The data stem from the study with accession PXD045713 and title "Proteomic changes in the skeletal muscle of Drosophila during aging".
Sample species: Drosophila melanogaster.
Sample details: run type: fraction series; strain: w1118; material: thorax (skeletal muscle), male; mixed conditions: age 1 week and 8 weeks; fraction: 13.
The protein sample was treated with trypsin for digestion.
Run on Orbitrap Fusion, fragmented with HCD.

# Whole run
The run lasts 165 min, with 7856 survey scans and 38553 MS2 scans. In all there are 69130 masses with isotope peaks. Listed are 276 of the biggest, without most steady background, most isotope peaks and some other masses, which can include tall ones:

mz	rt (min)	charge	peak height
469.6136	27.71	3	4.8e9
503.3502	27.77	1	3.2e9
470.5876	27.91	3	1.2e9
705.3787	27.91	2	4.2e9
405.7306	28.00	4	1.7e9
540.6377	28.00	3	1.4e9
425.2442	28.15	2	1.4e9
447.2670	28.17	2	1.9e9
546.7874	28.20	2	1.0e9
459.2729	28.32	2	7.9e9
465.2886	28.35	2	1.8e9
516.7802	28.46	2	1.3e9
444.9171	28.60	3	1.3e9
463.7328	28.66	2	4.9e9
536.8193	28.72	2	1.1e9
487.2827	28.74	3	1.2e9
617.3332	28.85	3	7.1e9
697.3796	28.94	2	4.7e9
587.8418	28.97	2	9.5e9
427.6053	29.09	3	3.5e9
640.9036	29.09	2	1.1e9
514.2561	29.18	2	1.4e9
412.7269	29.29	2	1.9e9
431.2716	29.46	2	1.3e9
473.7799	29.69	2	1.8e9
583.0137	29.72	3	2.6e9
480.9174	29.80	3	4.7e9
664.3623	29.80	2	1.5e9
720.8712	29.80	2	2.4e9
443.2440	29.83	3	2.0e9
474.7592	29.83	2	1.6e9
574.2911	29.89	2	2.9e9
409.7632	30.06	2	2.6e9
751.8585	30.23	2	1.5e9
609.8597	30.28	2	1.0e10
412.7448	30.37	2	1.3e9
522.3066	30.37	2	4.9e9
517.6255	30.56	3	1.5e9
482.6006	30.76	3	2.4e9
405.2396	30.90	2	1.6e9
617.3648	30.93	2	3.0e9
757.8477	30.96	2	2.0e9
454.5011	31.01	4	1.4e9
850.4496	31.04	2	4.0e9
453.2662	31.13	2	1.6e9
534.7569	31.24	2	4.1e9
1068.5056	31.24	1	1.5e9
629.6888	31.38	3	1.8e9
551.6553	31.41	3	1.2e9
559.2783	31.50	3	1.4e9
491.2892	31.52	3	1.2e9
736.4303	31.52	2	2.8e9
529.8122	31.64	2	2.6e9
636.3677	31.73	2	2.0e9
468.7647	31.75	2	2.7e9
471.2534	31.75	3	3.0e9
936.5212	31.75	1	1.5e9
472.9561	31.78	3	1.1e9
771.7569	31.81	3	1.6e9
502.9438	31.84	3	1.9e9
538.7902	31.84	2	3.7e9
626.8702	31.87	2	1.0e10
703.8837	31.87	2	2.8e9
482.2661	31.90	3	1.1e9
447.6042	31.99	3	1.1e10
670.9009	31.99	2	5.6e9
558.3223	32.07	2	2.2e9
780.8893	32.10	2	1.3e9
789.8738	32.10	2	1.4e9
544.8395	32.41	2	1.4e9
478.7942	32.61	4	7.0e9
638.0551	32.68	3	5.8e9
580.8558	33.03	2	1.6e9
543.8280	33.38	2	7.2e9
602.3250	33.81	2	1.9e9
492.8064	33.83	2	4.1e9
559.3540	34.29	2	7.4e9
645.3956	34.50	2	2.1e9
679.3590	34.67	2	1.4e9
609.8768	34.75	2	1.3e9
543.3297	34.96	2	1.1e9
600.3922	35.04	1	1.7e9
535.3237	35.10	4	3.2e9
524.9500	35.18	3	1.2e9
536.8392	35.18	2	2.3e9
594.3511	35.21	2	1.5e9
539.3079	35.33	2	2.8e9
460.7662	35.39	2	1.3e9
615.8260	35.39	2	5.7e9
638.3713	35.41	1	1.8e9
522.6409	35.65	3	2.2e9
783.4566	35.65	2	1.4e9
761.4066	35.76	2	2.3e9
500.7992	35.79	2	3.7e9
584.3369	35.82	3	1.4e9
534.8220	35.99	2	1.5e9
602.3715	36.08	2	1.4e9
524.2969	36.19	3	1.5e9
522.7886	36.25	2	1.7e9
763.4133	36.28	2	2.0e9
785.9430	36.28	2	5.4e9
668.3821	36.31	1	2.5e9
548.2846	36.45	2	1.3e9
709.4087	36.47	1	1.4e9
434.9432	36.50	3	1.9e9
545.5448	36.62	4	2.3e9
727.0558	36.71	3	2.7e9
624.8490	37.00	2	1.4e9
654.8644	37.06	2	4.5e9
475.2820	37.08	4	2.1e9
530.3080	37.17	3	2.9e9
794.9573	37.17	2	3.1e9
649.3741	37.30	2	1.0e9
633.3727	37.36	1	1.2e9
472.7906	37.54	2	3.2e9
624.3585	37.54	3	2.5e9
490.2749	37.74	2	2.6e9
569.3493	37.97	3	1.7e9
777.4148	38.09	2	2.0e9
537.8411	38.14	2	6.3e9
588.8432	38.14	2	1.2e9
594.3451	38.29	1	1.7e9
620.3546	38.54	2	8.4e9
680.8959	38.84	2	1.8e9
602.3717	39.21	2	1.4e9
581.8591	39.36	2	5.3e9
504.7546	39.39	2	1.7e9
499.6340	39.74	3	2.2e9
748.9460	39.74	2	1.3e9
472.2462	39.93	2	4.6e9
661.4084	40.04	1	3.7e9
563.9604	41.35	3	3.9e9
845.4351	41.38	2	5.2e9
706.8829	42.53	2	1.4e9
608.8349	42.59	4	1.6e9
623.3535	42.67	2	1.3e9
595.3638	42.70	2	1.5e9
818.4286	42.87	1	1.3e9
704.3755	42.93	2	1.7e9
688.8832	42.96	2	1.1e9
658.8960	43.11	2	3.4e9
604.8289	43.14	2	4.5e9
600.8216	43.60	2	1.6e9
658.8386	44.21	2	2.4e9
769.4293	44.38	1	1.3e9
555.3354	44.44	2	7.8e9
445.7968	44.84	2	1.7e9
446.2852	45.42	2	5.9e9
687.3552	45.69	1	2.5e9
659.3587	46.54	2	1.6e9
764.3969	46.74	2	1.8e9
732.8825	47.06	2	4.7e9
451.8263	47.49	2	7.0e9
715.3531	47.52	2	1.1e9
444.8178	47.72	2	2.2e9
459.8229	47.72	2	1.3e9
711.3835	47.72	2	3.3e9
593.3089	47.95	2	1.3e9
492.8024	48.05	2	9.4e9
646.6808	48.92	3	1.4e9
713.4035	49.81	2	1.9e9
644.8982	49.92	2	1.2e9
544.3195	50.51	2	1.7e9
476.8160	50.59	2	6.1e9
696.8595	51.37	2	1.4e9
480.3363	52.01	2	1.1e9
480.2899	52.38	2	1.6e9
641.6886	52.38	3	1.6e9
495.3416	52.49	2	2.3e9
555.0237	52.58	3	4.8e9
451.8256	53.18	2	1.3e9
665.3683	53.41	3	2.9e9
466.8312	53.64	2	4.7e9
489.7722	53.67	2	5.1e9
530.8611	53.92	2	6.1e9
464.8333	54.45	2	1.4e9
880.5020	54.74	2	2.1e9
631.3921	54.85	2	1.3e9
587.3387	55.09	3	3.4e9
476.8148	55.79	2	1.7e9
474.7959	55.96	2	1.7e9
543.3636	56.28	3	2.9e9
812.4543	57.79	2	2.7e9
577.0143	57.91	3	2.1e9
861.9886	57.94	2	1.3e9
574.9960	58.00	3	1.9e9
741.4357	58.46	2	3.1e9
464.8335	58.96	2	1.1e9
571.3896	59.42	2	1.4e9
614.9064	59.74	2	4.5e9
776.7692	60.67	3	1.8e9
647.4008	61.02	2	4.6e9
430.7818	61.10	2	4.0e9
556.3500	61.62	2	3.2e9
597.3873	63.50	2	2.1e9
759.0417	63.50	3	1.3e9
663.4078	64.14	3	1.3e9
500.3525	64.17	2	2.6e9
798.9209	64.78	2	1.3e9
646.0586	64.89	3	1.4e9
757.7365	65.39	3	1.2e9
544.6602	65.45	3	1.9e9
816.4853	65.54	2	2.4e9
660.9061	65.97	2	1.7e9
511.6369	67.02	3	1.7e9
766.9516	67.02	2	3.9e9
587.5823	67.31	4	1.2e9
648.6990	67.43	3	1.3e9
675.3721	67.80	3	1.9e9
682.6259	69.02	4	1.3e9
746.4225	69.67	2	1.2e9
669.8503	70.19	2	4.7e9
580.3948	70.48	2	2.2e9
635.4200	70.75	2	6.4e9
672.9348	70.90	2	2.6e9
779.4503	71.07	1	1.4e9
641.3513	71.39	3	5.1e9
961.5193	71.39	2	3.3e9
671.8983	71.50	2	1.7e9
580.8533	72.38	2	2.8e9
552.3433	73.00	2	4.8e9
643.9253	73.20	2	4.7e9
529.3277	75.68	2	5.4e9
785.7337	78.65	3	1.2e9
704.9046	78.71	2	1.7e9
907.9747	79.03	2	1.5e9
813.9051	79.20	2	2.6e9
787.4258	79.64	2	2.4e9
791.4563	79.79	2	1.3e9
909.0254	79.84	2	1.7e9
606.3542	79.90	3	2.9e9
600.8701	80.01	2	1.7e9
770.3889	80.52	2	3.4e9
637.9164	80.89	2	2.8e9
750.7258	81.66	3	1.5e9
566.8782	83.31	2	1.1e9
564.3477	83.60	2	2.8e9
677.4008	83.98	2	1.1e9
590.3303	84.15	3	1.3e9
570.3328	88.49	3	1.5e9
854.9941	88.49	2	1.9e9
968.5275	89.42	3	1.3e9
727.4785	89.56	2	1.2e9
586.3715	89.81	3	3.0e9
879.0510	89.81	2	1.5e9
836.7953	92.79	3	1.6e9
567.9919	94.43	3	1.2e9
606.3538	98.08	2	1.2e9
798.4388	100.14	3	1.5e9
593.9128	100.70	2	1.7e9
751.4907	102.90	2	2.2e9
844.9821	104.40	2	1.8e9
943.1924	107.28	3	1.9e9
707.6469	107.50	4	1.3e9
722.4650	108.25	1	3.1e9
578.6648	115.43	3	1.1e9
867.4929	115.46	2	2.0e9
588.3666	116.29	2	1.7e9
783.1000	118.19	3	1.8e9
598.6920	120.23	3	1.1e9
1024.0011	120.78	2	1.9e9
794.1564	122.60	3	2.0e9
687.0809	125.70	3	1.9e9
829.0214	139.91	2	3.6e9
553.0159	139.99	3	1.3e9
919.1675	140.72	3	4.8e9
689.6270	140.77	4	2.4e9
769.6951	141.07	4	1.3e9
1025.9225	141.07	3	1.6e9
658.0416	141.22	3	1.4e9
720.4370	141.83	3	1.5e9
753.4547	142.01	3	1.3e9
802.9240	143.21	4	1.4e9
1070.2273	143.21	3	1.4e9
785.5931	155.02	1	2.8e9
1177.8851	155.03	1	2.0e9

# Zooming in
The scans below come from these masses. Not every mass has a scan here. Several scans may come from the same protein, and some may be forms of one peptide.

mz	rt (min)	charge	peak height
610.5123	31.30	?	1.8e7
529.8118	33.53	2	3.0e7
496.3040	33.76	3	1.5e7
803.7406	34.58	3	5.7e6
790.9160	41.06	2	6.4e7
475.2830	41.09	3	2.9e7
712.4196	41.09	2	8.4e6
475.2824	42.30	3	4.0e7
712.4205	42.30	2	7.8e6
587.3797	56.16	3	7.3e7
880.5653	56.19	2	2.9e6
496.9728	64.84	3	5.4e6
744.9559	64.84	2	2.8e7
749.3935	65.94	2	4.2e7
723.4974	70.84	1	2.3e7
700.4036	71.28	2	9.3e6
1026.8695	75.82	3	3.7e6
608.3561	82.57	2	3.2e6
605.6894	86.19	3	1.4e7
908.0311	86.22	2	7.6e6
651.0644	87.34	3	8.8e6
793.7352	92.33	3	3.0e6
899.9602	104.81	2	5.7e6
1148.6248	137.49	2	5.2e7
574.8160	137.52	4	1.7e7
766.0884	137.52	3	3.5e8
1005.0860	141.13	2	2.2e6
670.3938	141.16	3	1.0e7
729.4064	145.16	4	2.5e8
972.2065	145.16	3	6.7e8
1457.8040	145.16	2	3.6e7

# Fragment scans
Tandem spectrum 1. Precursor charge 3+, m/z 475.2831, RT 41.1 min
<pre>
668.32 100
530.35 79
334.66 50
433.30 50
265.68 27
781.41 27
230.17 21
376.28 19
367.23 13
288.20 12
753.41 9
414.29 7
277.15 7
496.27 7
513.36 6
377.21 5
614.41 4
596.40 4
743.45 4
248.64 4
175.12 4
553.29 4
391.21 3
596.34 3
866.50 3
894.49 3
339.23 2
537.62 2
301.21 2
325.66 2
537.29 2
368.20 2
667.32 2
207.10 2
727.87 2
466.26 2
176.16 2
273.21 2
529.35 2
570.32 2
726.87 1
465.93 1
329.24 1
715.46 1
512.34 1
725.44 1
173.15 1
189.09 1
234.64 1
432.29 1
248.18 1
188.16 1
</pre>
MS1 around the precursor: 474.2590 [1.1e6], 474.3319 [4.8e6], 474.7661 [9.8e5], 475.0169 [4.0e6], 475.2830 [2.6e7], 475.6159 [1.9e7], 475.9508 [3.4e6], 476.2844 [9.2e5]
Match: (+229.16)-HEGDLIPGK(+229.16)
Posterior probability: 99%
Protein: LD46156p (CG10527, Q8MR08)
Ions assigned: cleaved tag at 230.17; b2 2+ at 248.64; y3 2+ at 265.68; b3 2+ at 277.15; b4-H2O 2+ at 325.66; b4 2+ at 334.66; a1 at 339.23; b1 at 367.23; y1 at 376.28; b5 2+ at 391.21; y2 at 433.30; b2 at 496.27; y3-H2O at 512.34; y3 at 530.35; b3 at 553.29; b4 at 668.32; a5 at 753.41; b5 at 781.41; a6 at 866.50; b6 at 894.49

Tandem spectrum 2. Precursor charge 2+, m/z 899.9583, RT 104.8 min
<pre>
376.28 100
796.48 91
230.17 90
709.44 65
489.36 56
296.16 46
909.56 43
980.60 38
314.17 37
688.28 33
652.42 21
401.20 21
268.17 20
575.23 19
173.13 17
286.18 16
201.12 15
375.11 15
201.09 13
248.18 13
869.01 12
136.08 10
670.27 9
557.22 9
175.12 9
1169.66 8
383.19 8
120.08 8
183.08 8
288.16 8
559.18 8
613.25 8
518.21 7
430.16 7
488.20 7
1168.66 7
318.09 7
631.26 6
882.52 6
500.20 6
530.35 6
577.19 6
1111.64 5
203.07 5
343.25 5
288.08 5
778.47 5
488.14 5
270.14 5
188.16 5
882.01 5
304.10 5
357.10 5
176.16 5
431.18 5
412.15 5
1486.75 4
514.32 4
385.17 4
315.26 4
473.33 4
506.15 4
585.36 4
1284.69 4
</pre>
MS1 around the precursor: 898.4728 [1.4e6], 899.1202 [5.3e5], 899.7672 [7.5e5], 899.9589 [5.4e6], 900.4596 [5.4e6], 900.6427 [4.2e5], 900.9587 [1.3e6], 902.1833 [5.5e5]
Match: (+42.01)-ASISDDGMALSGYLK(+229.16)
Posterior probability: 99%
Protein: Insulin receptor substrate 1 (chico, Q9XTN2)
Ions assigned: Y immonium at 136.08; internal SI-CO at 173.13; b2-H2O at 183.08; b2 at 201.09; internal SI at 201.12; internal SD at 203.07; cleaved tag at 230.17; internal SIS-H2O at 270.14; a3 at 286.18; internal DDG at 288.08; internal SIS at 288.16; b3-H2O at 296.16; internal DGM at 304.10; b3 at 314.17; internal SDD at 318.09; internal SDDG at 375.11; y1 at 376.28; b4-H2O at 383.19; b4 at 401.20; internal ISDD at 431.18; y2 at 489.36; b6-H2O at 613.25; b6 at 631.26; y3 at 652.42; b7-H2O at 670.27; b7 at 688.28; y4 at 709.44; y5-H2O at 778.47; y5 at 796.48; y6 at 909.56; y7 at 980.60; y8 at 1111.64; y9 at 1168.66; y9 isotope at 1169.66

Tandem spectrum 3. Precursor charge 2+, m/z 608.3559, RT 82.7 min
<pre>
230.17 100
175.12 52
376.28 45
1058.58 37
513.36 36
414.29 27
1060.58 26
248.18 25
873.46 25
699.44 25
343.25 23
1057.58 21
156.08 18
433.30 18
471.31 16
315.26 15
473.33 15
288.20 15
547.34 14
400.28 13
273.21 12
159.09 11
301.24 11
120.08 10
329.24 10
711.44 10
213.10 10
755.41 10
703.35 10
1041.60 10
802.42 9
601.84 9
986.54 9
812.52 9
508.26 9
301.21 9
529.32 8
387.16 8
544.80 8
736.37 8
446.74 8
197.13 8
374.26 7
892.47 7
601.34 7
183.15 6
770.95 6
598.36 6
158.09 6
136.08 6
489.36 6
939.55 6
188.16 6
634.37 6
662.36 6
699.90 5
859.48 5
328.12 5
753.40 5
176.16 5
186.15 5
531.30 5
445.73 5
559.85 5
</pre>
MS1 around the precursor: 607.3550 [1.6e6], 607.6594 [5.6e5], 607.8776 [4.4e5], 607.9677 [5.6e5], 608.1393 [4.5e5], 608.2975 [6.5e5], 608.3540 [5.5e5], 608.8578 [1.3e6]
Match: (+229.16)-LAVWLNDR
Posterior probability: 99%
Protein: Anoctamin (wwk, Q9V416)
Ions assigned: y1-NH3 at 158.09; W immonium at 159.09; y1 at 175.12; cleaved tag at 230.17; a1 at 315.26; b1 at 343.25; y3-NH3 at 387.16; b2 at 414.29; b3 at 513.36; b4 at 699.44; y5 at 703.35; y6 at 802.42; b5 at 812.52; y7 at 873.46; b7 at 1041.60

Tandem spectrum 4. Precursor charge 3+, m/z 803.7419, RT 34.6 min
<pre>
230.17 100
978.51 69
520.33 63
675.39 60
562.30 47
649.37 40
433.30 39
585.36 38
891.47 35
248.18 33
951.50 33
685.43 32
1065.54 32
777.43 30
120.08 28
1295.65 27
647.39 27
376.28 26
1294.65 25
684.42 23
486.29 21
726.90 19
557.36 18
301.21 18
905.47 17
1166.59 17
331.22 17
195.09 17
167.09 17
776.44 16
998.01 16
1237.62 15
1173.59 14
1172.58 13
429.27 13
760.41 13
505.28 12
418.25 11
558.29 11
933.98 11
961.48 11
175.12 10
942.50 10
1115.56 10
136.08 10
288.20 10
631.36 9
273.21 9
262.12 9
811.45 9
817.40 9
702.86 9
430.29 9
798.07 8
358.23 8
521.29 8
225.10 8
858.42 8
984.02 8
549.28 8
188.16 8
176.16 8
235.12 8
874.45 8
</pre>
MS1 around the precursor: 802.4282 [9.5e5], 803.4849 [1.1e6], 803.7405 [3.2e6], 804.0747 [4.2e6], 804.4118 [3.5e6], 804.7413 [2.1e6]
Match: (+229.16)-TSSGIEFNTAGHSNQESGK(+229.16)
Posterior probability: 99%
Protein: Voltage-dependent anion-selective channel (porin, Q94920)
Ions assigned: F immonium at 120.08; internal GH-CO at 167.09; internal GH at 195.09; internal HS at 225.10; cleaved tag at 230.17; internal FN at 262.12; b1 at 331.22; y1 at 376.28; b2 at 418.25; y2 at 433.30; b3 at 505.28; y3 at 520.33; y8-H2O 2+ at 549.28; y8 2+ at 558.29; b4 at 562.30; y4-H2O at 631.36; a5 at 647.39; y4 at 649.37; b5 at 675.39; y5-NH3 at 760.41; y5 at 777.43; p-NH3 3+ at 798.07; y6-NH3 at 874.45; y6 at 891.47; b7 at 951.50; y7-NH3 at 961.48; y7 at 978.51; b8 at 1065.54; y8 at 1115.56; b9 at 1166.59; y9 at 1172.58; y9 isotope at 1173.59; b10 at 1237.62; b11 at 1294.65; b11 isotope at 1295.65

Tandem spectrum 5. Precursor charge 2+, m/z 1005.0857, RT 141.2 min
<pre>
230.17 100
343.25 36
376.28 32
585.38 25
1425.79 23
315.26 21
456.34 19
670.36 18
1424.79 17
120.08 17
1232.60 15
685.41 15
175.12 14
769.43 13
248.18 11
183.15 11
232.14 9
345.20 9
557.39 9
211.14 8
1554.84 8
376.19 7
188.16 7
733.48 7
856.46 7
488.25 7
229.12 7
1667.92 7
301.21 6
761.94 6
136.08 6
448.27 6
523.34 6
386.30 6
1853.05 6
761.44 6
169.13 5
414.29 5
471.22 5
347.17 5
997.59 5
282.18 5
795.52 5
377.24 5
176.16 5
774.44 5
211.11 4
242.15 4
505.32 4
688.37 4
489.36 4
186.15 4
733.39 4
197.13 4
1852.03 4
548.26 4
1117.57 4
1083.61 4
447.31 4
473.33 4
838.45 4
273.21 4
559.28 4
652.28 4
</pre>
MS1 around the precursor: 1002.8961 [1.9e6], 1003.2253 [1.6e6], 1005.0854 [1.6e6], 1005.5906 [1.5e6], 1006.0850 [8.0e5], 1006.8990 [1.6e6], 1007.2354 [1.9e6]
Match: (+229.16)-LLEPIMALQIVAPSER
Posterior probability: 99%
Protein: Ribosome-releasing factor 2, mitochondrial (mRRF2, Q9VCX4)
Ions assigned: y1 at 175.12; cleaved tag at 230.17; a1 at 315.26; b1 at 343.25; b2 at 456.34; y4-NH3 at 471.22; y4 at 488.25; a3 at 557.39; y5 at 559.28; b3 at 585.38; b5 at 795.52; b7 at 997.59; y10 at 1083.61; y13 at 1424.79; y13 isotope at 1425.79

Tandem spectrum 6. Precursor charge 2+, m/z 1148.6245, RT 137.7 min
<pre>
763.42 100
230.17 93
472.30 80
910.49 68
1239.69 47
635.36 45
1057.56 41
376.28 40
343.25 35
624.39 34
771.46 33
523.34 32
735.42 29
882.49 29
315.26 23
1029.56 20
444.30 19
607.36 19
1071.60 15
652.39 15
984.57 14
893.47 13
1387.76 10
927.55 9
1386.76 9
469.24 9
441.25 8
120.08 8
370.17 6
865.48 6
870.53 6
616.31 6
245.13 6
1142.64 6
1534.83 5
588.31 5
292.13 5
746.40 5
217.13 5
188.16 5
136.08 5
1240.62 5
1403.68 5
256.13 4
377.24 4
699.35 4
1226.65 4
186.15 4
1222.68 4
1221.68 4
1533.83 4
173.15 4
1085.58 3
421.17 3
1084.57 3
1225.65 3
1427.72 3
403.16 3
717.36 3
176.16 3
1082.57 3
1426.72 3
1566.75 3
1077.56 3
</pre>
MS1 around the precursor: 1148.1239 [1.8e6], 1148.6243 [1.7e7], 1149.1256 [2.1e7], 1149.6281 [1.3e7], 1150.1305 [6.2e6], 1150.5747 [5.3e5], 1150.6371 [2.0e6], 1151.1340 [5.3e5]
Match: (+229.16)-LEYQFFPASGGVFTFK(+229.16)
Posterior probability: 99%
Protein: LD46156p (CG10527, Q8MR08)
Ions assigned: F immonium at 120.08; Y immonium at 136.08; internal FP-CO at 217.13; cleaved tag at 230.17; internal FP at 245.13; internal PAS at 256.13; internal YQ at 292.13; a1 at 315.26; b1 at 343.25; internal PASGG at 370.17; y1 at 376.28; internal EYQ-H2O at 403.16; internal EYQ at 421.17; a2 at 444.30; internal PASGGV at 469.24; b2 at 472.30; y2 at 523.34; a3 at 607.36; y3 at 624.39; b3 at 635.36; a4 at 735.42; b4 at 763.42; y4 at 771.46; y5 at 870.53; a5 at 882.49; b5 at 910.49; y6 at 927.55; y7 at 984.57; a6 at 1029.56; b6 at 1057.56; y8 at 1071.60; y9 at 1142.64; y10-H2O at 1221.68; y10-H2O isotope at 1222.68; b8 at 1225.65; b8 isotope at 1226.65; y10 at 1239.69; y11 at 1386.76; y11 isotope at 1387.76; b11 at 1426.72; b11 isotope at 1427.72; y12 at 1533.83; y12 isotope at 1534.83

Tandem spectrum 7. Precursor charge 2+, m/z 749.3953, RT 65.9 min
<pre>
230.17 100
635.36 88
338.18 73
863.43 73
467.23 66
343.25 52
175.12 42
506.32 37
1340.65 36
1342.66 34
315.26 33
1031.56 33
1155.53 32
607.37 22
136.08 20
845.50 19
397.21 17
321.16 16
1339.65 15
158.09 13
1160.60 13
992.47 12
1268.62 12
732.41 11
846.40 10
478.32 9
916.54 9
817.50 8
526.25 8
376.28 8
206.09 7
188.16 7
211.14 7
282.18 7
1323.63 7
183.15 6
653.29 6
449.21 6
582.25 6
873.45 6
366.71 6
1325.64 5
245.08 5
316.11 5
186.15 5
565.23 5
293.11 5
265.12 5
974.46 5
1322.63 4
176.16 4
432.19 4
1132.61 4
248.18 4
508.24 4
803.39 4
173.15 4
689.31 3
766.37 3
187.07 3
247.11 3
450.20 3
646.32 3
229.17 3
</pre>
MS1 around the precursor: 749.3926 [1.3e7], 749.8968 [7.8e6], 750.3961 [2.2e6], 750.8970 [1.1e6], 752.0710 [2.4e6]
Match: (+229.16)-LYEPLADEYR
Posterior probability: 99%
Protein: Ribosome-releasing factor 2, mitochondrial (mRRF2, Q9VCX4)
Ions assigned: Y immonium at 136.08; y1-NH3 at 158.09; y1 at 175.12; internal PL-CO at 183.15; internal AD at 187.07; internal PL at 211.14; cleaved tag at 230.17; internal DE at 245.08; internal YE-CO at 265.12; internal PLA at 282.18; internal YE at 293.11; a1 at 315.26; internal ADE at 316.11; y2-NH3 at 321.16; y2 at 338.18; b1 at 343.25; internal PLAD at 397.21; y3-H2O at 449.21; y3-NH3 at 450.20; y3 at 467.23; a2 at 478.32; b2 at 506.32; internal PLADE at 526.25; y4-NH3 at 565.23; y4 at 582.25; a3 at 607.37; b3 at 635.36; y5 at 653.29; internal PLADEY at 689.31; b4 at 732.41; y6 at 766.37; a5 at 817.50; b5 at 845.50; y7-NH3 at 846.40; y7 at 863.43; b6 at 916.54; y8-H2O at 974.46; y8 at 992.47; b7 at 1031.56; a8 at 1132.61; y9 at 1155.53; b8 at 1160.60

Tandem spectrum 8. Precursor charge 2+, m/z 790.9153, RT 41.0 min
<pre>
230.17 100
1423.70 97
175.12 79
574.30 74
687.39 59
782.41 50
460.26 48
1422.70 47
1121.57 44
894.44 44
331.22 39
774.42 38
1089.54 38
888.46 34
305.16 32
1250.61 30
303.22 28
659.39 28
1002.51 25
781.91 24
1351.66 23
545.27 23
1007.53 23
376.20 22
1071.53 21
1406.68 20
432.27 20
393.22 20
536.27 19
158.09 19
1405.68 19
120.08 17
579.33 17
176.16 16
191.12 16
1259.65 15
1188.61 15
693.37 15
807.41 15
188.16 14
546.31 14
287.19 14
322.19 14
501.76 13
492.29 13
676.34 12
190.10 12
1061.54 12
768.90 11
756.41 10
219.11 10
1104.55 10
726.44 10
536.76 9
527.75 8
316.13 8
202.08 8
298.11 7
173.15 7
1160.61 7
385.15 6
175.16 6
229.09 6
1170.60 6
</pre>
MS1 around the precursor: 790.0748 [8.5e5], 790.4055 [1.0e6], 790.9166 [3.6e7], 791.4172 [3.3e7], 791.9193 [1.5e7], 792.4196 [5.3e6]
Match: (+229.16)-TENLSNNSVAFR
Posterior probability: 99%
Protein: Vesicle-associated membrane protein 7 (Vamp7, Q7JYX5)
Ions assigned: F immonium at 120.08; y1-NH3 at 158.09; y1 at 175.12; internal AF-CO at 191.12; internal SN at 202.08; internal AF at 219.11; internal NN at 229.09; cleaved tag at 230.17; internal SNN-H2O at 298.11; a1 at 303.22; y2-NH3 at 305.16; internal SNN at 316.13; y2 at 322.19; b1 at 331.22; y3-NH3 at 376.20; y3 at 393.22; a2 at 432.27; b2 at 460.26; y4 at 492.29; a3 at 546.31; b3 at 574.30; y5 at 579.33; a4 at 659.39; y6-NH3 at 676.34; b4 at 687.39; y6 at 693.37; b5-H2O at 756.41; b5 at 774.42; p-H2O 2+ at 781.91; p-NH3 2+ at 782.41; y7 at 807.41; b6 at 888.46; y8 at 894.44; b7 at 1002.51; y9 at 1007.53; a8 at 1061.54; b8-H2O at 1071.53; b8 at 1089.54; y10-NH3 at 1104.55; y10 at 1121.57; a9 at 1160.61; b9-H2O at 1170.60; b9 at 1188.61; y11 at 1250.61; b10 at 1259.65

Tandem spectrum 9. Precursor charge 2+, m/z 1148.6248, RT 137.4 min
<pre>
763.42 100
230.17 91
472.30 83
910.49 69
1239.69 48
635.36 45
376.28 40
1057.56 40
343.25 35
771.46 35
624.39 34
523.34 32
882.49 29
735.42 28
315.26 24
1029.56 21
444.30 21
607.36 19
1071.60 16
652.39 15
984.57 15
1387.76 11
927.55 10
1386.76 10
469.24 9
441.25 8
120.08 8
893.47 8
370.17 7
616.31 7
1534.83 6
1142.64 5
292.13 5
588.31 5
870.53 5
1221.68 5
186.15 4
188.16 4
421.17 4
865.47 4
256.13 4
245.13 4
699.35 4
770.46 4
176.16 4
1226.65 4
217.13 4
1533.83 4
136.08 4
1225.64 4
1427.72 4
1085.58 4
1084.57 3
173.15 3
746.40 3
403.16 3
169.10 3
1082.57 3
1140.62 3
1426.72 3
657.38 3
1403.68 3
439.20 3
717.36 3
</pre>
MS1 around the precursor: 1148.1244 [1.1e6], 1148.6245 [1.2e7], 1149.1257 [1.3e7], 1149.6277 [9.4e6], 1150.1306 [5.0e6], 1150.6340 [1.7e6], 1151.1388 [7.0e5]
The same precursor as scan 6 and at about the same time. The peaks in common include that scan's y5, y6, y7, y8, y9, y10, y11 and y12.
Match: (+229.16)-LEYQFFPASGGVFTFK(+229.16)
Posterior probability: 99%
Protein: LD46156p (CG10527, Q8MR08)
Ions assigned: F immonium at 120.08; Y immonium at 136.08; internal PA at 169.10; internal FP-CO at 217.13; cleaved tag at 230.17; internal FP at 245.13; internal PAS at 256.13; internal YQ at 292.13; a1 at 315.26; b1 at 343.25; internal PASGG at 370.17; y1 at 376.28; internal EYQ-H2O at 403.16; internal EYQ at 421.17; internal YQF at 439.20; a2 at 444.30; internal PASGGV at 469.24; b2 at 472.30; y2 at 523.34; a3 at 607.36; y3 at 624.39; b3 at 635.36; a4 at 735.42; b4 at 763.42; y4 at 771.46; y5 at 870.53; a5 at 882.49; b5 at 910.49; y6 at 927.55; y7 at 984.57; a6 at 1029.56; b6 at 1057.56; y8 at 1071.60; y9 at 1142.64; y10-H2O at 1221.68; b8 at 1225.64; b8 isotope at 1226.65; y10 at 1239.69; y11 at 1386.76; y11 isotope at 1387.76; b11 at 1426.72; b11 isotope at 1427.72; y12 at 1533.83; y12 isotope at 1534.83

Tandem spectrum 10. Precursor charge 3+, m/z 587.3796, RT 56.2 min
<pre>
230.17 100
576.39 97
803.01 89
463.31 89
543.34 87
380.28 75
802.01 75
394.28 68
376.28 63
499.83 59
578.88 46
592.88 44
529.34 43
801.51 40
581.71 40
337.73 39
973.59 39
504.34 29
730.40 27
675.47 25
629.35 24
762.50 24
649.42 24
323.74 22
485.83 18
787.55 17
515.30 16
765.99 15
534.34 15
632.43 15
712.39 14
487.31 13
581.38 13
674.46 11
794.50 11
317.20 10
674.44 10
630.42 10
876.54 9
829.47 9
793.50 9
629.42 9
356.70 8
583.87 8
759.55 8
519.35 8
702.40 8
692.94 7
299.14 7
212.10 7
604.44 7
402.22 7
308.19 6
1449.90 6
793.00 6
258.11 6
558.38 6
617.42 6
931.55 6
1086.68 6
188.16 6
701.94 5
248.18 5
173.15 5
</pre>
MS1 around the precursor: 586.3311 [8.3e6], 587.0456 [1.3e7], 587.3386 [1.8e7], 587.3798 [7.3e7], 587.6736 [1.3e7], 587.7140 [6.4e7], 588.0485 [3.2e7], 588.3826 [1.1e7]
Match: (+229.16)-SK(+229.16)LPNSVLSK(+229.16)
Posterior probability: 99%
Protein: AT21416p (Past1, Q8T8W3)
Ions assigned: internal PN at 212.10; cleaved tag at 230.17; internal PNS at 299.14; b1 at 317.20; b2 2+ at 337.73; y1 at 376.28; b3 2+ at 394.28; y2 at 463.31; b5 2+ at 499.83; b6-H2O 2+ at 534.34; b6 2+ at 543.34; y3-H2O at 558.38; y3 at 576.39; p-H2O 3+ at 581.38; p-NH3 3+ at 581.71; b7-H2O 2+ at 583.87; b7 2+ at 592.88; b8 2+ at 649.42; b2 at 674.46; y4 at 675.47; b9 2+ at 692.94; a3 at 759.55; y5 at 762.50; b3 at 787.55; y6 at 876.54; y7 at 973.59; y8 at 1086.68
Probably mixed in: (+229.16)-DGLNTVQEGLQK(+229.16) (3+, m/z 587.34): b2 at 402.22; y2 at 504.34; b3 at 515.30; y3 at 617.42; b4 at 629.35; y4 at 674.44; b5 at 730.40; b6 at 829.47; y6 at 931.55

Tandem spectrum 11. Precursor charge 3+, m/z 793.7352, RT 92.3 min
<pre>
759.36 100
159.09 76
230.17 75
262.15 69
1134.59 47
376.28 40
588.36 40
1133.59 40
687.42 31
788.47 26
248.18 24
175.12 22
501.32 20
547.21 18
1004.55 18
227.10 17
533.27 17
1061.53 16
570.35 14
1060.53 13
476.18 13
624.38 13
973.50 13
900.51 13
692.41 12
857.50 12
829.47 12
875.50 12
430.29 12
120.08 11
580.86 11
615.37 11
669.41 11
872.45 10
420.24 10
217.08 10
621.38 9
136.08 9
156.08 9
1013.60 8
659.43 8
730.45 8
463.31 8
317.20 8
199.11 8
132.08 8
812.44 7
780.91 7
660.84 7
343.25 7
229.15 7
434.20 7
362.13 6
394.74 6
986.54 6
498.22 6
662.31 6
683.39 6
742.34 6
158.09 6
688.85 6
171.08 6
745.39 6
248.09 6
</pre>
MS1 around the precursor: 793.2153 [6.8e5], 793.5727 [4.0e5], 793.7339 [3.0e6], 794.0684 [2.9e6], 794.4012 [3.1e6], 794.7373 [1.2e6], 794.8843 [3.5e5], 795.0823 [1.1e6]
Match: (+229.16)-SLASVTSEEWSTIPEVGDSR
Posterior probability: 99%
Protein: Pre-mRNA-processing factor 6 (Prp6, Q9VVU6)
Ions assigned: y1-NH3 at 158.09; W immonium at 159.09; y1 at 175.12; internal PE-CO at 199.11; internal SE at 217.08; internal PE at 227.10; cleaved tag at 230.17; y2 at 262.15; b1 at 317.20; b2 at 430.29; y4 at 434.20; internal PEVGD at 498.22; b3 at 501.32; y5 at 533.27; b4-H2O at 570.35; b4 at 588.36; a5 at 659.43; y6 at 662.31; b5-H2O at 669.41; b5 at 687.42; y7-NH3 at 742.34; y7 at 759.36; b6 at 788.47; b7-H2O at 857.50; y8 at 872.45; b7 at 875.50; y9 at 973.50; b8-H2O at 986.54; b8 at 1004.55; y10 at 1060.53; y10 isotope at 1061.53; b9 at 1133.59; b9 isotope at 1134.59

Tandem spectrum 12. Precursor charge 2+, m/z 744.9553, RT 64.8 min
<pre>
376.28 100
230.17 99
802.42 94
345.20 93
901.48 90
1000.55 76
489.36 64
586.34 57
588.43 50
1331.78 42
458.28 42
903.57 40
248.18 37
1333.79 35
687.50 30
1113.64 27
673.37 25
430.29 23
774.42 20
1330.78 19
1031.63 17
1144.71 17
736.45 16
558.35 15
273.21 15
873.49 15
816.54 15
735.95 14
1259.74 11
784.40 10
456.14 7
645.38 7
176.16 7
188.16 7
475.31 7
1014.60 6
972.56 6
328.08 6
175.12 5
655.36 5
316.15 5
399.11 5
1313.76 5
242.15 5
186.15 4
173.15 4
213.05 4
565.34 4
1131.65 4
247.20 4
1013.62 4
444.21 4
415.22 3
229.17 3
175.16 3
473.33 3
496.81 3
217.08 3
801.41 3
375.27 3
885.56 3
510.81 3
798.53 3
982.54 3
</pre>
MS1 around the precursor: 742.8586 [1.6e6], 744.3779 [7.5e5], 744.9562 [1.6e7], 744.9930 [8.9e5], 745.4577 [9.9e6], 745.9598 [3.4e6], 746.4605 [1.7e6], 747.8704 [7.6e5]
Match: (+229.16)-DLQSEVVIK(+229.16)
Posterior probability: 99%
Protein: RE24907p (Saf-B, Q8IGV1)
Ions assigned: internal SE at 217.08; cleaved tag at 230.17; internal LQ at 242.15; internal SEV at 316.15; b1 at 345.20; y1 at 376.28; internal SEVV at 415.22; a2 at 430.29; internal QSEV at 444.21; b2 at 458.28; y2 at 489.36; a3 at 558.35; b3 at 586.34; y3 at 588.43; a4 at 645.38; b4-H2O at 655.36; b4 at 673.37; y4 at 687.50; p-H2O 2+ at 735.95; p-NH3 2+ at 736.45; a5 at 774.42; b5-H2O at 784.40; y5-H2O at 798.53; b5 at 802.42; y5 at 816.54; a6 at 873.49; y6-H2O at 885.56; b6 at 901.48; y6 at 903.57; a7 at 972.56; b7-H2O at 982.54; b7 at 1000.55; y7-H2O at 1013.62; y7-NH3 at 1014.60; y7 at 1031.63; b8 at 1113.64; y8 at 1144.71

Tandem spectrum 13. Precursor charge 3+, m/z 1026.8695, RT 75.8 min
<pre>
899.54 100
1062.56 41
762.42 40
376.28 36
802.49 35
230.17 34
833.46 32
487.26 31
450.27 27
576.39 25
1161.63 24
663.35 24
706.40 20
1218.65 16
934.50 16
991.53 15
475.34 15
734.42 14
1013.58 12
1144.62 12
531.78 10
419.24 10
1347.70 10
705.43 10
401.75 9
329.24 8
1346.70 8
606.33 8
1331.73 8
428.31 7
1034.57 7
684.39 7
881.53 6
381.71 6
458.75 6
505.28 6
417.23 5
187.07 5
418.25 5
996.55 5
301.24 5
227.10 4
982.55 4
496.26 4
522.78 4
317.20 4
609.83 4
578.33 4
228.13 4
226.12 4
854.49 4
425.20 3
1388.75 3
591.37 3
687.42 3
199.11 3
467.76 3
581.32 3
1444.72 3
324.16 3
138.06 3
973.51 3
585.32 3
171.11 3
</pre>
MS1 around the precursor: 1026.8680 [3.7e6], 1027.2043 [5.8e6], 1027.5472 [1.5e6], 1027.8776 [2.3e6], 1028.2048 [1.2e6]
Match: (+229.16)-STSTGVATGAVGLGESSGSVMNPPETVK(+229.16)
Posterior probability: 99%
Protein: Proton-coupled zinc antiporter SLC30A9, mitochondrial (ZnT49B, A1Z935)
Ions assigned: internal VA at 171.11; internal GE at 187.07; internal PE-CO at 199.11; internal PE at 227.10; internal GVA at 228.13; cleaved tag at 230.17; b1 at 317.20; internal PPE at 324.16; y1 at 376.28; y5 2+ at 401.75; b2 at 418.25; internal PPET at 425.20; y6 2+ at 450.27; y2 at 475.34; b3 at 505.28; y3 at 576.39; a4 at 578.33; b4 at 606.33; b5 at 663.35; y4-H2O at 687.42; y4 at 705.43; a6 at 734.42; b6 at 762.42; y5 at 802.49; b7 at 833.46; y6-H2O at 881.53; y6 at 899.54; b8 at 934.50; b9-H2O at 973.51; b9 at 991.53; y7-NH3 at 996.55; y7 at 1013.58; a10 at 1034.57; b10 at 1062.56; y8 at 1144.62; b11 at 1161.63; b12 at 1218.65; b13 at 1331.73; b14 at 1388.75

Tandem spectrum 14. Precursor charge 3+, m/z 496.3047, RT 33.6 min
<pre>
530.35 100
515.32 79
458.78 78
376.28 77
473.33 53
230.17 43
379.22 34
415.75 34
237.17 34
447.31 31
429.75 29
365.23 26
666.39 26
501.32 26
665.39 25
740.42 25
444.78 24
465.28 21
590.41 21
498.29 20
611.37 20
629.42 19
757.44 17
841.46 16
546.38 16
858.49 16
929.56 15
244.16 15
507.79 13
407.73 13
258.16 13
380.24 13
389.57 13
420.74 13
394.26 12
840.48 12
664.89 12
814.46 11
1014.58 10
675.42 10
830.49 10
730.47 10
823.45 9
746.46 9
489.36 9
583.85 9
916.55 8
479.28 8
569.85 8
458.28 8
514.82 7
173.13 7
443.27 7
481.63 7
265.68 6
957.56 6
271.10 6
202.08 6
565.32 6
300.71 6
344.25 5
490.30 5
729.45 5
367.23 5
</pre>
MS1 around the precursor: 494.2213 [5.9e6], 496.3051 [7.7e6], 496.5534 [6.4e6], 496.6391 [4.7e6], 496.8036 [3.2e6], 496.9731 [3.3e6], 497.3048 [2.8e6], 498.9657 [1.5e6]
Match: (+229.16)-RELETVGPK(+229.16)
Posterior probability: 99%
Protein: RE24907p (Saf-B, Q8IGV1)
Ions assigned: cleaved tag at 230.17; y2 2+ at 237.17; b2 2+ at 258.16; y3 2+ at 265.68; y1 at 376.28; b4 2+ at 379.22; b5-H2O 2+ at 420.74; b5 2+ at 429.75; y2 at 473.33; b6 2+ at 479.28; p-H2O 3+ at 490.30; b2-NH3 at 498.29; b7 2+ at 507.79; y3 at 530.35; b3-NH3 at 611.37; y4 at 629.42; a4 at 729.45; y5 at 730.47; b4-NH3 at 740.42; b4 at 757.44; a5 at 830.49; b5-H2O at 840.48; b5-NH3 at 841.46; b5 at 858.49; a6 at 929.56; b6 at 957.56; b7 at 1014.58

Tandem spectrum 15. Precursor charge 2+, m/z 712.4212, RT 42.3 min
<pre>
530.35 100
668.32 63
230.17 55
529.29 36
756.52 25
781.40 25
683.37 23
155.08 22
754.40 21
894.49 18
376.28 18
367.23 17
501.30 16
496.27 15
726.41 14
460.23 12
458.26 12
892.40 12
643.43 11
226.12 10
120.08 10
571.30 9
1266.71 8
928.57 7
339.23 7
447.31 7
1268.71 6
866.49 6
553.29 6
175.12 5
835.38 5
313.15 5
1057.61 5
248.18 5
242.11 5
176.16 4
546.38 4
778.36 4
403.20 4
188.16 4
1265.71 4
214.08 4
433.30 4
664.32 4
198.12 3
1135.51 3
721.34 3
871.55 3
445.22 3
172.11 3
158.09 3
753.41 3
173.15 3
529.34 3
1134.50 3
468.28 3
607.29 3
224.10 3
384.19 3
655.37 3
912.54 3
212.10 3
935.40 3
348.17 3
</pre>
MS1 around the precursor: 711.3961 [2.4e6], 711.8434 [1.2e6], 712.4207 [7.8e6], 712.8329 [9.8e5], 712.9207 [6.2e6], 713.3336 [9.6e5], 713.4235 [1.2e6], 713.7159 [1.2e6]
Same neutral mass as scan 1, at another charge. The peaks in common include scan 1's b2, b3, b4, b5, b6, y1, y2 and y3.
Match: (+229.16)-HEGDLIPGK(+229.16)
Posterior probability: 99%
Protein: LD46156p (CG10527, Q8MR08)
Ions assigned: internal PG at 155.08; cleaved tag at 230.17; a1 at 339.23; b1 at 367.23; y1 at 376.28; y2 at 433.30; a2 at 468.28; b2 at 496.27; y3 at 530.35; b3 at 553.29; y4 at 643.43; b4 at 668.32; a5 at 753.41; y5 at 756.52; b5 at 781.40; a6 at 866.49; y6 at 871.55; b6 at 894.49; y7 at 928.57; y8 at 1057.61

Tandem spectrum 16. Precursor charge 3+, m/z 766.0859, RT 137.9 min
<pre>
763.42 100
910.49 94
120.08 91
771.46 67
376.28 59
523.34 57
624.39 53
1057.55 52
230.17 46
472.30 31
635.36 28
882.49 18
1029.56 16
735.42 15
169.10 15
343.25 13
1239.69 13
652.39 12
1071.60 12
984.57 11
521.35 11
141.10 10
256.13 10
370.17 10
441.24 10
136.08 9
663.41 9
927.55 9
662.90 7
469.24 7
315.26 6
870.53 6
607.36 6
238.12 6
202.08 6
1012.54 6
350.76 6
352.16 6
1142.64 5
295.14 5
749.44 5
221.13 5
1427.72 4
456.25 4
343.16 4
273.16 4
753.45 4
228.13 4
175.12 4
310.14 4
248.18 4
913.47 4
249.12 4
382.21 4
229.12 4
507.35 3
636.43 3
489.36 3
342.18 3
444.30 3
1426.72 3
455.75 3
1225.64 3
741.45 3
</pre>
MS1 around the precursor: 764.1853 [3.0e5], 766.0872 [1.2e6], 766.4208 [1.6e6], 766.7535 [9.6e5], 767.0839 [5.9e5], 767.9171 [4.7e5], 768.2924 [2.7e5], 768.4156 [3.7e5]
The same neutral mass as scan 9, at another charge. Recurring here: scan 9's y3, y4, y5, y6, y7, y8, y9 and y10.
Match: (+229.16)-LEYQFFPASGGVFTFK(+229.16)
Posterior probability: 99%
Protein: LD46156p (CG10527, Q8MR08)
Ions assigned: F immonium at 120.08; Y immonium at 136.08; internal PA-CO at 141.10; internal PA at 169.10; internal SGG at 202.08; internal FT-CO at 221.13; cleaved tag at 230.17; internal PAS-H2O at 238.12; internal FT at 249.12; internal PAS at 256.13; a1 at 315.26; b1 at 343.25; internal PASGG at 370.17; y1 at 376.28; a2 at 444.30; internal PASGGV at 469.24; b2 at 472.30; y2 at 523.34; a3 at 607.36; y3 at 624.39; b3 at 635.36; a4 at 735.42; y4-H2O at 753.45; b4 at 763.42; y4 at 771.46; y5 at 870.53; a5 at 882.49; b5 at 910.49; y6 at 927.55; y7 at 984.57; a6 at 1029.56; b6 at 1057.55; y8 at 1071.60; y9 at 1142.64; b8 at 1225.64; y10 at 1239.69; b11 at 1426.72; b11 isotope at 1427.72

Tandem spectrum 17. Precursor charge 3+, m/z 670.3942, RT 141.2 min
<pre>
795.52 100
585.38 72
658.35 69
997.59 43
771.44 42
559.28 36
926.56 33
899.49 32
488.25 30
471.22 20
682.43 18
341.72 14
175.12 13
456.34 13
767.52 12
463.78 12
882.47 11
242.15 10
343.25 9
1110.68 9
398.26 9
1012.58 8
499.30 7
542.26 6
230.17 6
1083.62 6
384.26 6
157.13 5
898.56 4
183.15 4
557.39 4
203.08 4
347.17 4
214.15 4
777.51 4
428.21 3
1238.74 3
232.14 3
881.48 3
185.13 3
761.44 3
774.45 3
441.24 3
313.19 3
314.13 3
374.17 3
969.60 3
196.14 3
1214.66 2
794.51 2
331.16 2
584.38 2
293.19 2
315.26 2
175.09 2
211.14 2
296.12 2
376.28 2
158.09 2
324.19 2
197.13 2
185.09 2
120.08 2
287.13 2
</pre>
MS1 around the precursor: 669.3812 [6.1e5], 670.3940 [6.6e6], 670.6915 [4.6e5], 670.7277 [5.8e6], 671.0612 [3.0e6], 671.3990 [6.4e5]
The same neutral mass as scan 5, in a different charge state and at about the same time. Recurring here: that scan's b2, b3, b5, b7, y1, y4, y5 and y10.
Match: (+229.16)-LLEPIMALQIVAPSER
Posterior probability: 99%
Protein: Ribosome-releasing factor 2, mitochondrial (mRRF2, Q9VCX4)
Ions assigned: internal AL-CO at 157.13; y1-NH3 at 158.09; internal MA-CO at 175.09; y1 at 175.12; internal PI-CO at 183.15; internal PS at 185.09; internal AL at 185.13; internal MA at 203.08; internal PI at 211.14; internal LQ-CO at 214.15; cleaved tag at 230.17; internal LQ at 242.15; y2-NH3 at 287.13; internal PSE-H2O at 296.12; internal ALQ at 313.19; internal PSE at 314.13; a1 at 315.26; b1 at 343.25; y3-NH3 at 374.17; y8-H2O 2+ at 441.24; b2 at 456.34; y4-NH3 at 471.22; y4 at 488.25; y5-NH3 at 542.26; a3 at 557.39; y5 at 559.28; b3 at 585.38; y6 at 658.35; b4 at 682.43; a5 at 767.52; y7 at 771.44; b5-H2O at 777.51; b5 at 795.52; y8-H2O at 881.48; y8-NH3 at 882.47; a6 at 898.56; y8 at 899.49; b6 at 926.56; a7 at 969.60; b7 at 997.59; y9 at 1012.58; y10 at 1083.62; b8 at 1110.68; y11 at 1214.66; b9 at 1238.74

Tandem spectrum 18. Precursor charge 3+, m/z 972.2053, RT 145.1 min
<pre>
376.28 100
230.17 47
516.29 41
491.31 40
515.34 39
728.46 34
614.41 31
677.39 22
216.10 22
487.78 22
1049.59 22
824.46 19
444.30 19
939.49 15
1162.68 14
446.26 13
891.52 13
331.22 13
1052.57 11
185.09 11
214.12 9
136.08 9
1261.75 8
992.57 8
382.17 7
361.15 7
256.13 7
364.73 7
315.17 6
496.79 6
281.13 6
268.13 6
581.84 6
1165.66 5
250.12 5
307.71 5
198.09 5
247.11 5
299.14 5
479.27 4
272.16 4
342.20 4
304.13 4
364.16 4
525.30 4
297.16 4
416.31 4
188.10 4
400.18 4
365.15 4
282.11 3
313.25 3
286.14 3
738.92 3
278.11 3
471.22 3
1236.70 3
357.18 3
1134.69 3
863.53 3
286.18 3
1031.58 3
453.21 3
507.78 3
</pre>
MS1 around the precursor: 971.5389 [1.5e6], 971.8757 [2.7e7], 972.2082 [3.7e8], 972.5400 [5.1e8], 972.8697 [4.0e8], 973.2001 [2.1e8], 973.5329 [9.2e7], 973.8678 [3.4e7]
Match: (+229.16)-TIAVNYTGLVNTTTAILDFWDK(+229.16)
Posterior probability: 99%
Protein: Alcohol dehydrogenase (Adh, P00334)
Ions assigned: Y immonium at 136.08; internal NT-CO at 188.10; internal NT-H2O at 198.09; internal VN at 214.12; internal NT at 216.10; cleaved tag at 230.17; internal NY-CO at 250.12; internal TGL at 272.16; internal NY at 278.11; internal TAI at 286.18; internal VNT-H2O at 297.16; internal VNT at 315.17; b1 at 331.22; internal ILD at 342.20; y1 at 376.28; a2 at 416.31; b2 at 444.30; y2 at 491.31; b3 at 515.34; b4 at 614.41; y3 at 677.39; b5 at 728.46; y4 at 824.46; a6 at 863.53; b6 at 891.52; y5 at 939.49; b7 at 992.57; b8-H2O at 1031.58; b8 at 1049.59; y6 at 1052.57; a9 at 1134.69; b9 at 1162.68; y7 at 1165.66; y8 at 1236.70; b10 at 1261.75

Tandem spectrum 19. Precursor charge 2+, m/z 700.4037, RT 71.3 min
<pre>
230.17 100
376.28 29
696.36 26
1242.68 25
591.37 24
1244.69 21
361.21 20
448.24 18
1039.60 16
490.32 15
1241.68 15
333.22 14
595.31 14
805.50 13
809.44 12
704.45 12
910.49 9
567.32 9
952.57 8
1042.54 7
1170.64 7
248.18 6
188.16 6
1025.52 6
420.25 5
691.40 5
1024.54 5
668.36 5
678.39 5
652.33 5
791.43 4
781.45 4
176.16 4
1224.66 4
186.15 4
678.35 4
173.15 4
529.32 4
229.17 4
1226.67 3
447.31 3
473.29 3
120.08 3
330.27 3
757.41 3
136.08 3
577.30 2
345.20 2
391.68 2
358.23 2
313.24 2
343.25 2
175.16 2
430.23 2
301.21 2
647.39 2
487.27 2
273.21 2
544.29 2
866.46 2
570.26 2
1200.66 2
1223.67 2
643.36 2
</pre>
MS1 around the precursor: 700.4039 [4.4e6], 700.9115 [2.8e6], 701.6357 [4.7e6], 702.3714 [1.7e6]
Match: (+229.16)-MSFTLTNK(+229.16)
Posterior probability: 99%
Protein: Alcohol dehydrogenase (Adh, P00334)
Ions assigned: F immonium at 120.08; cleaved tag at 230.17; a1 at 333.22; b1 at 361.21; y1 at 376.28; a2 at 420.25; b2-H2O at 430.23; b2 at 448.24; y2-NH3 at 473.29; y2 at 490.32; a3 at 567.32; b3-H2O at 577.30; y3 at 591.37; b3 at 595.31; a4 at 668.36; b4-H2O at 678.35; p-H2O 2+ at 691.40; b4 at 696.36; y4 at 704.45; a5 at 781.45; b5-H2O at 791.43; y5 at 805.50; b5 at 809.44; b6 at 910.49; y6 at 952.57; b7 at 1024.54; y7 at 1039.60

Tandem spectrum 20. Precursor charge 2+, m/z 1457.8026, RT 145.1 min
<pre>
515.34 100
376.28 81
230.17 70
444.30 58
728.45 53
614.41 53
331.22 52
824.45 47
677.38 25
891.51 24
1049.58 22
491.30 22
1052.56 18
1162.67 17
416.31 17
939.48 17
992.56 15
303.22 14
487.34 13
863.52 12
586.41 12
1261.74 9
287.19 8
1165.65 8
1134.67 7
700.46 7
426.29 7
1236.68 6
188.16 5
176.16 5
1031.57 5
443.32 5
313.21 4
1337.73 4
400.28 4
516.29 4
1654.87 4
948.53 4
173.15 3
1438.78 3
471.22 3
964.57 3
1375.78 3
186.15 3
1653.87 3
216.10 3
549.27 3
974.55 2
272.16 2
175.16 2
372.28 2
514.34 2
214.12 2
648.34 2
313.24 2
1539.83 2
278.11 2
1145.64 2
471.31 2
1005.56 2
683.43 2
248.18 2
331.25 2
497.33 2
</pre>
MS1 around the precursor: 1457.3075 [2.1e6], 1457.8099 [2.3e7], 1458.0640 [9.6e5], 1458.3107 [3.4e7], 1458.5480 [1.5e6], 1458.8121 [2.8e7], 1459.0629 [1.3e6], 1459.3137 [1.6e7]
Same neutral mass as scan 18, at another charge and at about the same time. The peaks in common include scan 18's y1, y2, y3, y4, y5, y6, y7 and y8.
Match: (+229.16)-TIAVNYTGLVNTTTAILDFWDK(+229.16)
Posterior probability: 99%
Protein: Alcohol dehydrogenase (Adh, P00334)
Ions assigned: internal VN at 214.12; internal NT at 216.10; cleaved tag at 230.17; internal TGL at 272.16; internal NY at 278.11; a1 at 303.22; b1 at 331.22; y1 at 376.28; a2 at 416.31; b2-H2O at 426.29; b2 at 444.30; a3 at 487.34; y2 at 491.30; b3-H2O at 497.33; b3 at 515.34; a4 at 586.41; b4 at 614.41; y3 at 677.38; a5 at 700.46; b5 at 728.45; y4 at 824.45; a6 at 863.52; b6 at 891.51; y5 at 939.48; a7 at 964.57; b7-H2O at 974.55; b7 at 992.56; b8-H2O at 1031.57; b8 at 1049.58; y6 at 1052.56; a9 at 1134.67; b9-NH3 at 1145.64; b9 at 1162.67; y7 at 1165.65; y8 at 1236.68; b10 at 1261.74; y9 at 1337.73; b11 at 1375.78; y10 at 1438.78; y11 at 1539.83; y12 at 1653.87; y12 isotope at 1654.87

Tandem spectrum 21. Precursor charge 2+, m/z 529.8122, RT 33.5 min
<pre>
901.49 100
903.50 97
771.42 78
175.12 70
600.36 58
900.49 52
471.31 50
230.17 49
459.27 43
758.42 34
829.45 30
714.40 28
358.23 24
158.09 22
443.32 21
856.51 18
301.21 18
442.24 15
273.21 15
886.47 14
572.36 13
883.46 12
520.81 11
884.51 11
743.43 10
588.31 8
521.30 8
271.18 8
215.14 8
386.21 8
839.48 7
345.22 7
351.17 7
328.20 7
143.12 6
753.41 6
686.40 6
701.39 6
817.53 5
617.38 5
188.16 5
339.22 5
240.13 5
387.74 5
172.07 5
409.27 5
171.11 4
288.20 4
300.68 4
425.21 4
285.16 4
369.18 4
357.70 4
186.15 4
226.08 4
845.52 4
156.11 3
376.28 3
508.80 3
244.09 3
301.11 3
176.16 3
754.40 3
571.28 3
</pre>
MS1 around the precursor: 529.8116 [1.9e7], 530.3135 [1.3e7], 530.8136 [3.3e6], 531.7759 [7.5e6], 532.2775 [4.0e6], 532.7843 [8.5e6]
Match: (+229.16)-AGIENGLR
Posterior probability: 99%
Protein: Probable hydroxyacid-oxoacid transhydrogenase, mitochondrial (T3dh, Q9W265)
Ions assigned: internal GI-CO at 143.12; y1-NH3 at 158.09; internal GI at 171.11; internal NG at 172.07; y1 at 175.12; internal EN-H2O at 226.08; cleaved tag at 230.17; internal EN at 244.09; y2-NH3 at 271.18; a1 at 273.21; internal NGL at 285.16; y2 at 288.20; internal ENG at 301.11; b1 at 301.21; y3-NH3 at 328.20; y3 at 345.22; b2 at 358.23; y4-NH3 at 442.24; a3 at 443.32; y4 at 459.27; b3 at 471.31; p-H2O 2+ at 520.81; p-NH3 2+ at 521.30; y5-NH3 at 571.28; a4 at 572.36; y5 at 588.31; b4 at 600.36; a5 at 686.40; y6 at 701.39; b5 at 714.40; a6 at 743.43; b6-H2O at 753.41; b6-NH3 at 754.40; y7 at 758.42; b6 at 771.42; a7 at 856.51; b7 at 884.51

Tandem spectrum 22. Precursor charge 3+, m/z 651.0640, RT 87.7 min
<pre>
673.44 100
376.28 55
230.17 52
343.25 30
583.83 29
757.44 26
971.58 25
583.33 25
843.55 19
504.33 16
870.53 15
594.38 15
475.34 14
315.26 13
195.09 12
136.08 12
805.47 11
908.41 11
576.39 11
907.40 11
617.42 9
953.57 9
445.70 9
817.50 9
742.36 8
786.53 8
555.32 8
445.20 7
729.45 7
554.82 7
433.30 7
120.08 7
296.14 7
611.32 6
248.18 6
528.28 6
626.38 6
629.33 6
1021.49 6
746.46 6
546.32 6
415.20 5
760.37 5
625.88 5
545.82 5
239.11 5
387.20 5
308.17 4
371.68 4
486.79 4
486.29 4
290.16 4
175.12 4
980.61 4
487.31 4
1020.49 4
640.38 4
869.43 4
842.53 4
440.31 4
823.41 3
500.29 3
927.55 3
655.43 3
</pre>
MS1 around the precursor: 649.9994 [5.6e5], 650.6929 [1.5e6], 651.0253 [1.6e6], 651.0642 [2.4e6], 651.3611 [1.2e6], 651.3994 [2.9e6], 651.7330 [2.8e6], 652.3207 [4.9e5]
Match: (+229.16)-LPPGYLTHGLPTVK(+229.16)
Posterior probability: 99%
Protein: Cytoplasmic dynein 1 intermediate chain (sw, Q24246)
Ions assigned: Y immonium at 136.08; internal HG at 195.09; cleaved tag at 230.17; internal TH at 239.11; internal THG at 296.14; internal HGL at 308.17; a1 at 315.26; b1 at 343.25; y1 at 376.28; internal PPGY at 415.20; b2 at 440.31; y2 at 475.34; internal PPGYL at 528.28; b8-H2O 2+ at 545.82; b8-H2O 2+ isotope at 546.32; b8 2+ at 554.82; b8 2+ isotope at 555.32; y3 at 576.39; b9 2+ at 583.33; b9 2+ isotope at 583.83; b4 at 594.38; internal PPGYLT at 629.33; y4-H2O at 655.43; y4 at 673.44; a5 at 729.45; b5 at 757.44; y5 at 786.53; a6 at 842.53; y6 at 843.55; b6 at 870.53; b7-H2O at 953.57; b7 at 971.58; y7 at 980.61

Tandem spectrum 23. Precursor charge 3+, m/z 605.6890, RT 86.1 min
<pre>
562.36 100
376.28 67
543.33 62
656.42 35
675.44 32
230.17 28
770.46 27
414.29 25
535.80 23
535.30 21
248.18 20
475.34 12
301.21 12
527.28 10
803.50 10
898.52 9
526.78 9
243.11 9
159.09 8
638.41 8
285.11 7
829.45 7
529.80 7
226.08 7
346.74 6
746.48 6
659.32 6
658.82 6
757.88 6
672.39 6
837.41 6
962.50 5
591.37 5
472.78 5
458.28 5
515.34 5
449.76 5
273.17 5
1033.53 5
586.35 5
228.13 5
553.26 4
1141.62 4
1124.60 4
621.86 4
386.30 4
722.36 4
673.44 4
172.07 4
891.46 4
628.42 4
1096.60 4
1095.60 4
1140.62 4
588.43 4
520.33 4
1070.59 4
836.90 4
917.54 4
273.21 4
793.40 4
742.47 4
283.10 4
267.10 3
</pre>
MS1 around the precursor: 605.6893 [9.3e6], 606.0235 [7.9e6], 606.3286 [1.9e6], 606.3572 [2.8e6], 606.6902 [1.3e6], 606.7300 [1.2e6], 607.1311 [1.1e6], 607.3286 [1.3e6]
Match: (+229.16)-AIELNQNGAIWK(+229.16)
Posterior probability: 99%
Protein: Alcohol dehydrogenase (Adh, P00334)
Ions assigned: W immonium at 159.09; internal NG at 172.07; internal LN at 228.13; cleaved tag at 230.17; internal NQ at 243.11; y2-NH3 2+ at 273.17; a1 at 273.21; b1 at 301.21; y1 at 376.28; a2 at 386.30; b2 at 414.29; a3 at 515.34; b3 at 543.33; y2 at 562.36; a4 at 628.42; b4-H2O at 638.41; b4 at 656.42; y3 at 675.44; a5 at 742.47; y4 at 746.48; b5 at 770.46; y5 at 803.50; b6 at 898.52; y6 at 917.54; b9 at 1140.62; b9 isotope at 1141.62

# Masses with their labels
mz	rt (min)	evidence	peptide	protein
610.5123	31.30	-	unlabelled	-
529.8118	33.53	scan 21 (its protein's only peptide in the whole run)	(+229.16)-AGIENGLR	T3dh (rests on one peptide)
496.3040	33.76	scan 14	(+229.16)-RELETVGPK(+229.16)	Saf-B
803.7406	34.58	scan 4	(+229.16)-TSSGIEFNTAGHSNQESGK(+229.16)	porin
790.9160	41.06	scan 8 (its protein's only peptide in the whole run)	(+229.16)-TENLSNNSVAFR	Vamp7 (rests on one peptide)
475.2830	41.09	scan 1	(+229.16)-HEGDLIPGK(+229.16)	LD46156p (Q8MR08)
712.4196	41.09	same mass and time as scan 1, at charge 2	(+229.16)-HEGDLIPGK(+229.16)	LD46156p (Q8MR08)
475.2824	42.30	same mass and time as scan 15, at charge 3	(+229.16)-HEGDLIPGK(+229.16)	LD46156p (Q8MR08)
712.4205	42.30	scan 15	(+229.16)-HEGDLIPGK(+229.16)	LD46156p (Q8MR08)
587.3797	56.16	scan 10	(+229.16)-SK(+229.16)LPNSVLSK(+229.16)	Past1
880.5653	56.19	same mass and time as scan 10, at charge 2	(+229.16)-SK(+229.16)LPNSVLSK(+229.16)	Past1
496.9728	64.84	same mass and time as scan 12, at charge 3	(+229.16)-DLQSEVVIK(+229.16)	Saf-B
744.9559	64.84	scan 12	(+229.16)-DLQSEVVIK(+229.16)	Saf-B
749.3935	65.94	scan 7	(+229.16)-LYEPLADEYR	mRRF2
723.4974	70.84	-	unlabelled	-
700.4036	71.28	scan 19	(+229.16)-MSFTLTNK(+229.16)	Adh
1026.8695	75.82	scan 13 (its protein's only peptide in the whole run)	(+229.16)-STSTGVATGAVGLGESSGSVMNPPETVK(+229.16)	ZnT49B (rests on one peptide)
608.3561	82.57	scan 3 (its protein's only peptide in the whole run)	(+229.16)-LAVWLNDR	wwk (rests on one peptide)
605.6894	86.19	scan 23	(+229.16)-AIELNQNGAIWK(+229.16)	Adh
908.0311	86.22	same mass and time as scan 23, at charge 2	(+229.16)-AIELNQNGAIWK(+229.16)	Adh
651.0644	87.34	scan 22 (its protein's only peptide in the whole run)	(+229.16)-LPPGYLTHGLPTVK(+229.16)	sw (rests on one peptide)
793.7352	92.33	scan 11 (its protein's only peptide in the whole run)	(+229.16)-SLASVTSEEWSTIPEVGDSR	Prp6 (rests on one peptide)
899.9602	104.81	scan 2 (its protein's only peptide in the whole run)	(+42.01)-ASISDDGMALSGYLK(+229.16)	chico (rests on one peptide)
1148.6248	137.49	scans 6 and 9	(+229.16)-LEYQFFPASGGVFTFK(+229.16)	LD46156p (Q8MR08)
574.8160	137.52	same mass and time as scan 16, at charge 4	(+229.16)-LEYQFFPASGGVFTFK(+229.16)	LD46156p (Q8MR08)
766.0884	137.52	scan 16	(+229.16)-LEYQFFPASGGVFTFK(+229.16)	LD46156p (Q8MR08)
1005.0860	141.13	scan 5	(+229.16)-LLEPIMALQIVAPSER	mRRF2
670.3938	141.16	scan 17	(+229.16)-LLEPIMALQIVAPSER	mRRF2
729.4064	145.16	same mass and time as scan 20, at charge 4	(+229.16)-TIAVNYTGLVNTTTAILDFWDK(+229.16)	Adh
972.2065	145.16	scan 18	(+229.16)-TIAVNYTGLVNTTTAILDFWDK(+229.16)	Adh
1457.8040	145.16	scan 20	(+229.16)-TIAVNYTGLVNTTTAILDFWDK(+229.16)	Adh

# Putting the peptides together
- Scans 1, 6, 9, 15 and 16: 2 peptides of LD46156p (CG10527, Q8MR08). These scans cover residues 23-38 and 201-209 of its 308 residues.
- Scans 5, 7 and 17: 2 peptides of Ribosome-releasing factor 2, mitochondrial (mRRF2, Q9VCX4). These scans cover residues 368-377 and 645-660 of its 740 residues.
- Scans 12 and 14: 2 peptides of RE24907p (Saf-B, Q8IGV1). These scans cover residues 72-80 and 119-127 of its 977 residues.
- Scans 18, 19, 20 and 23: 3 peptides of Alcohol dehydrogenase (Adh, P00334). These scans cover residues 1-8, 105-126 and 226-237 of its 256 residues.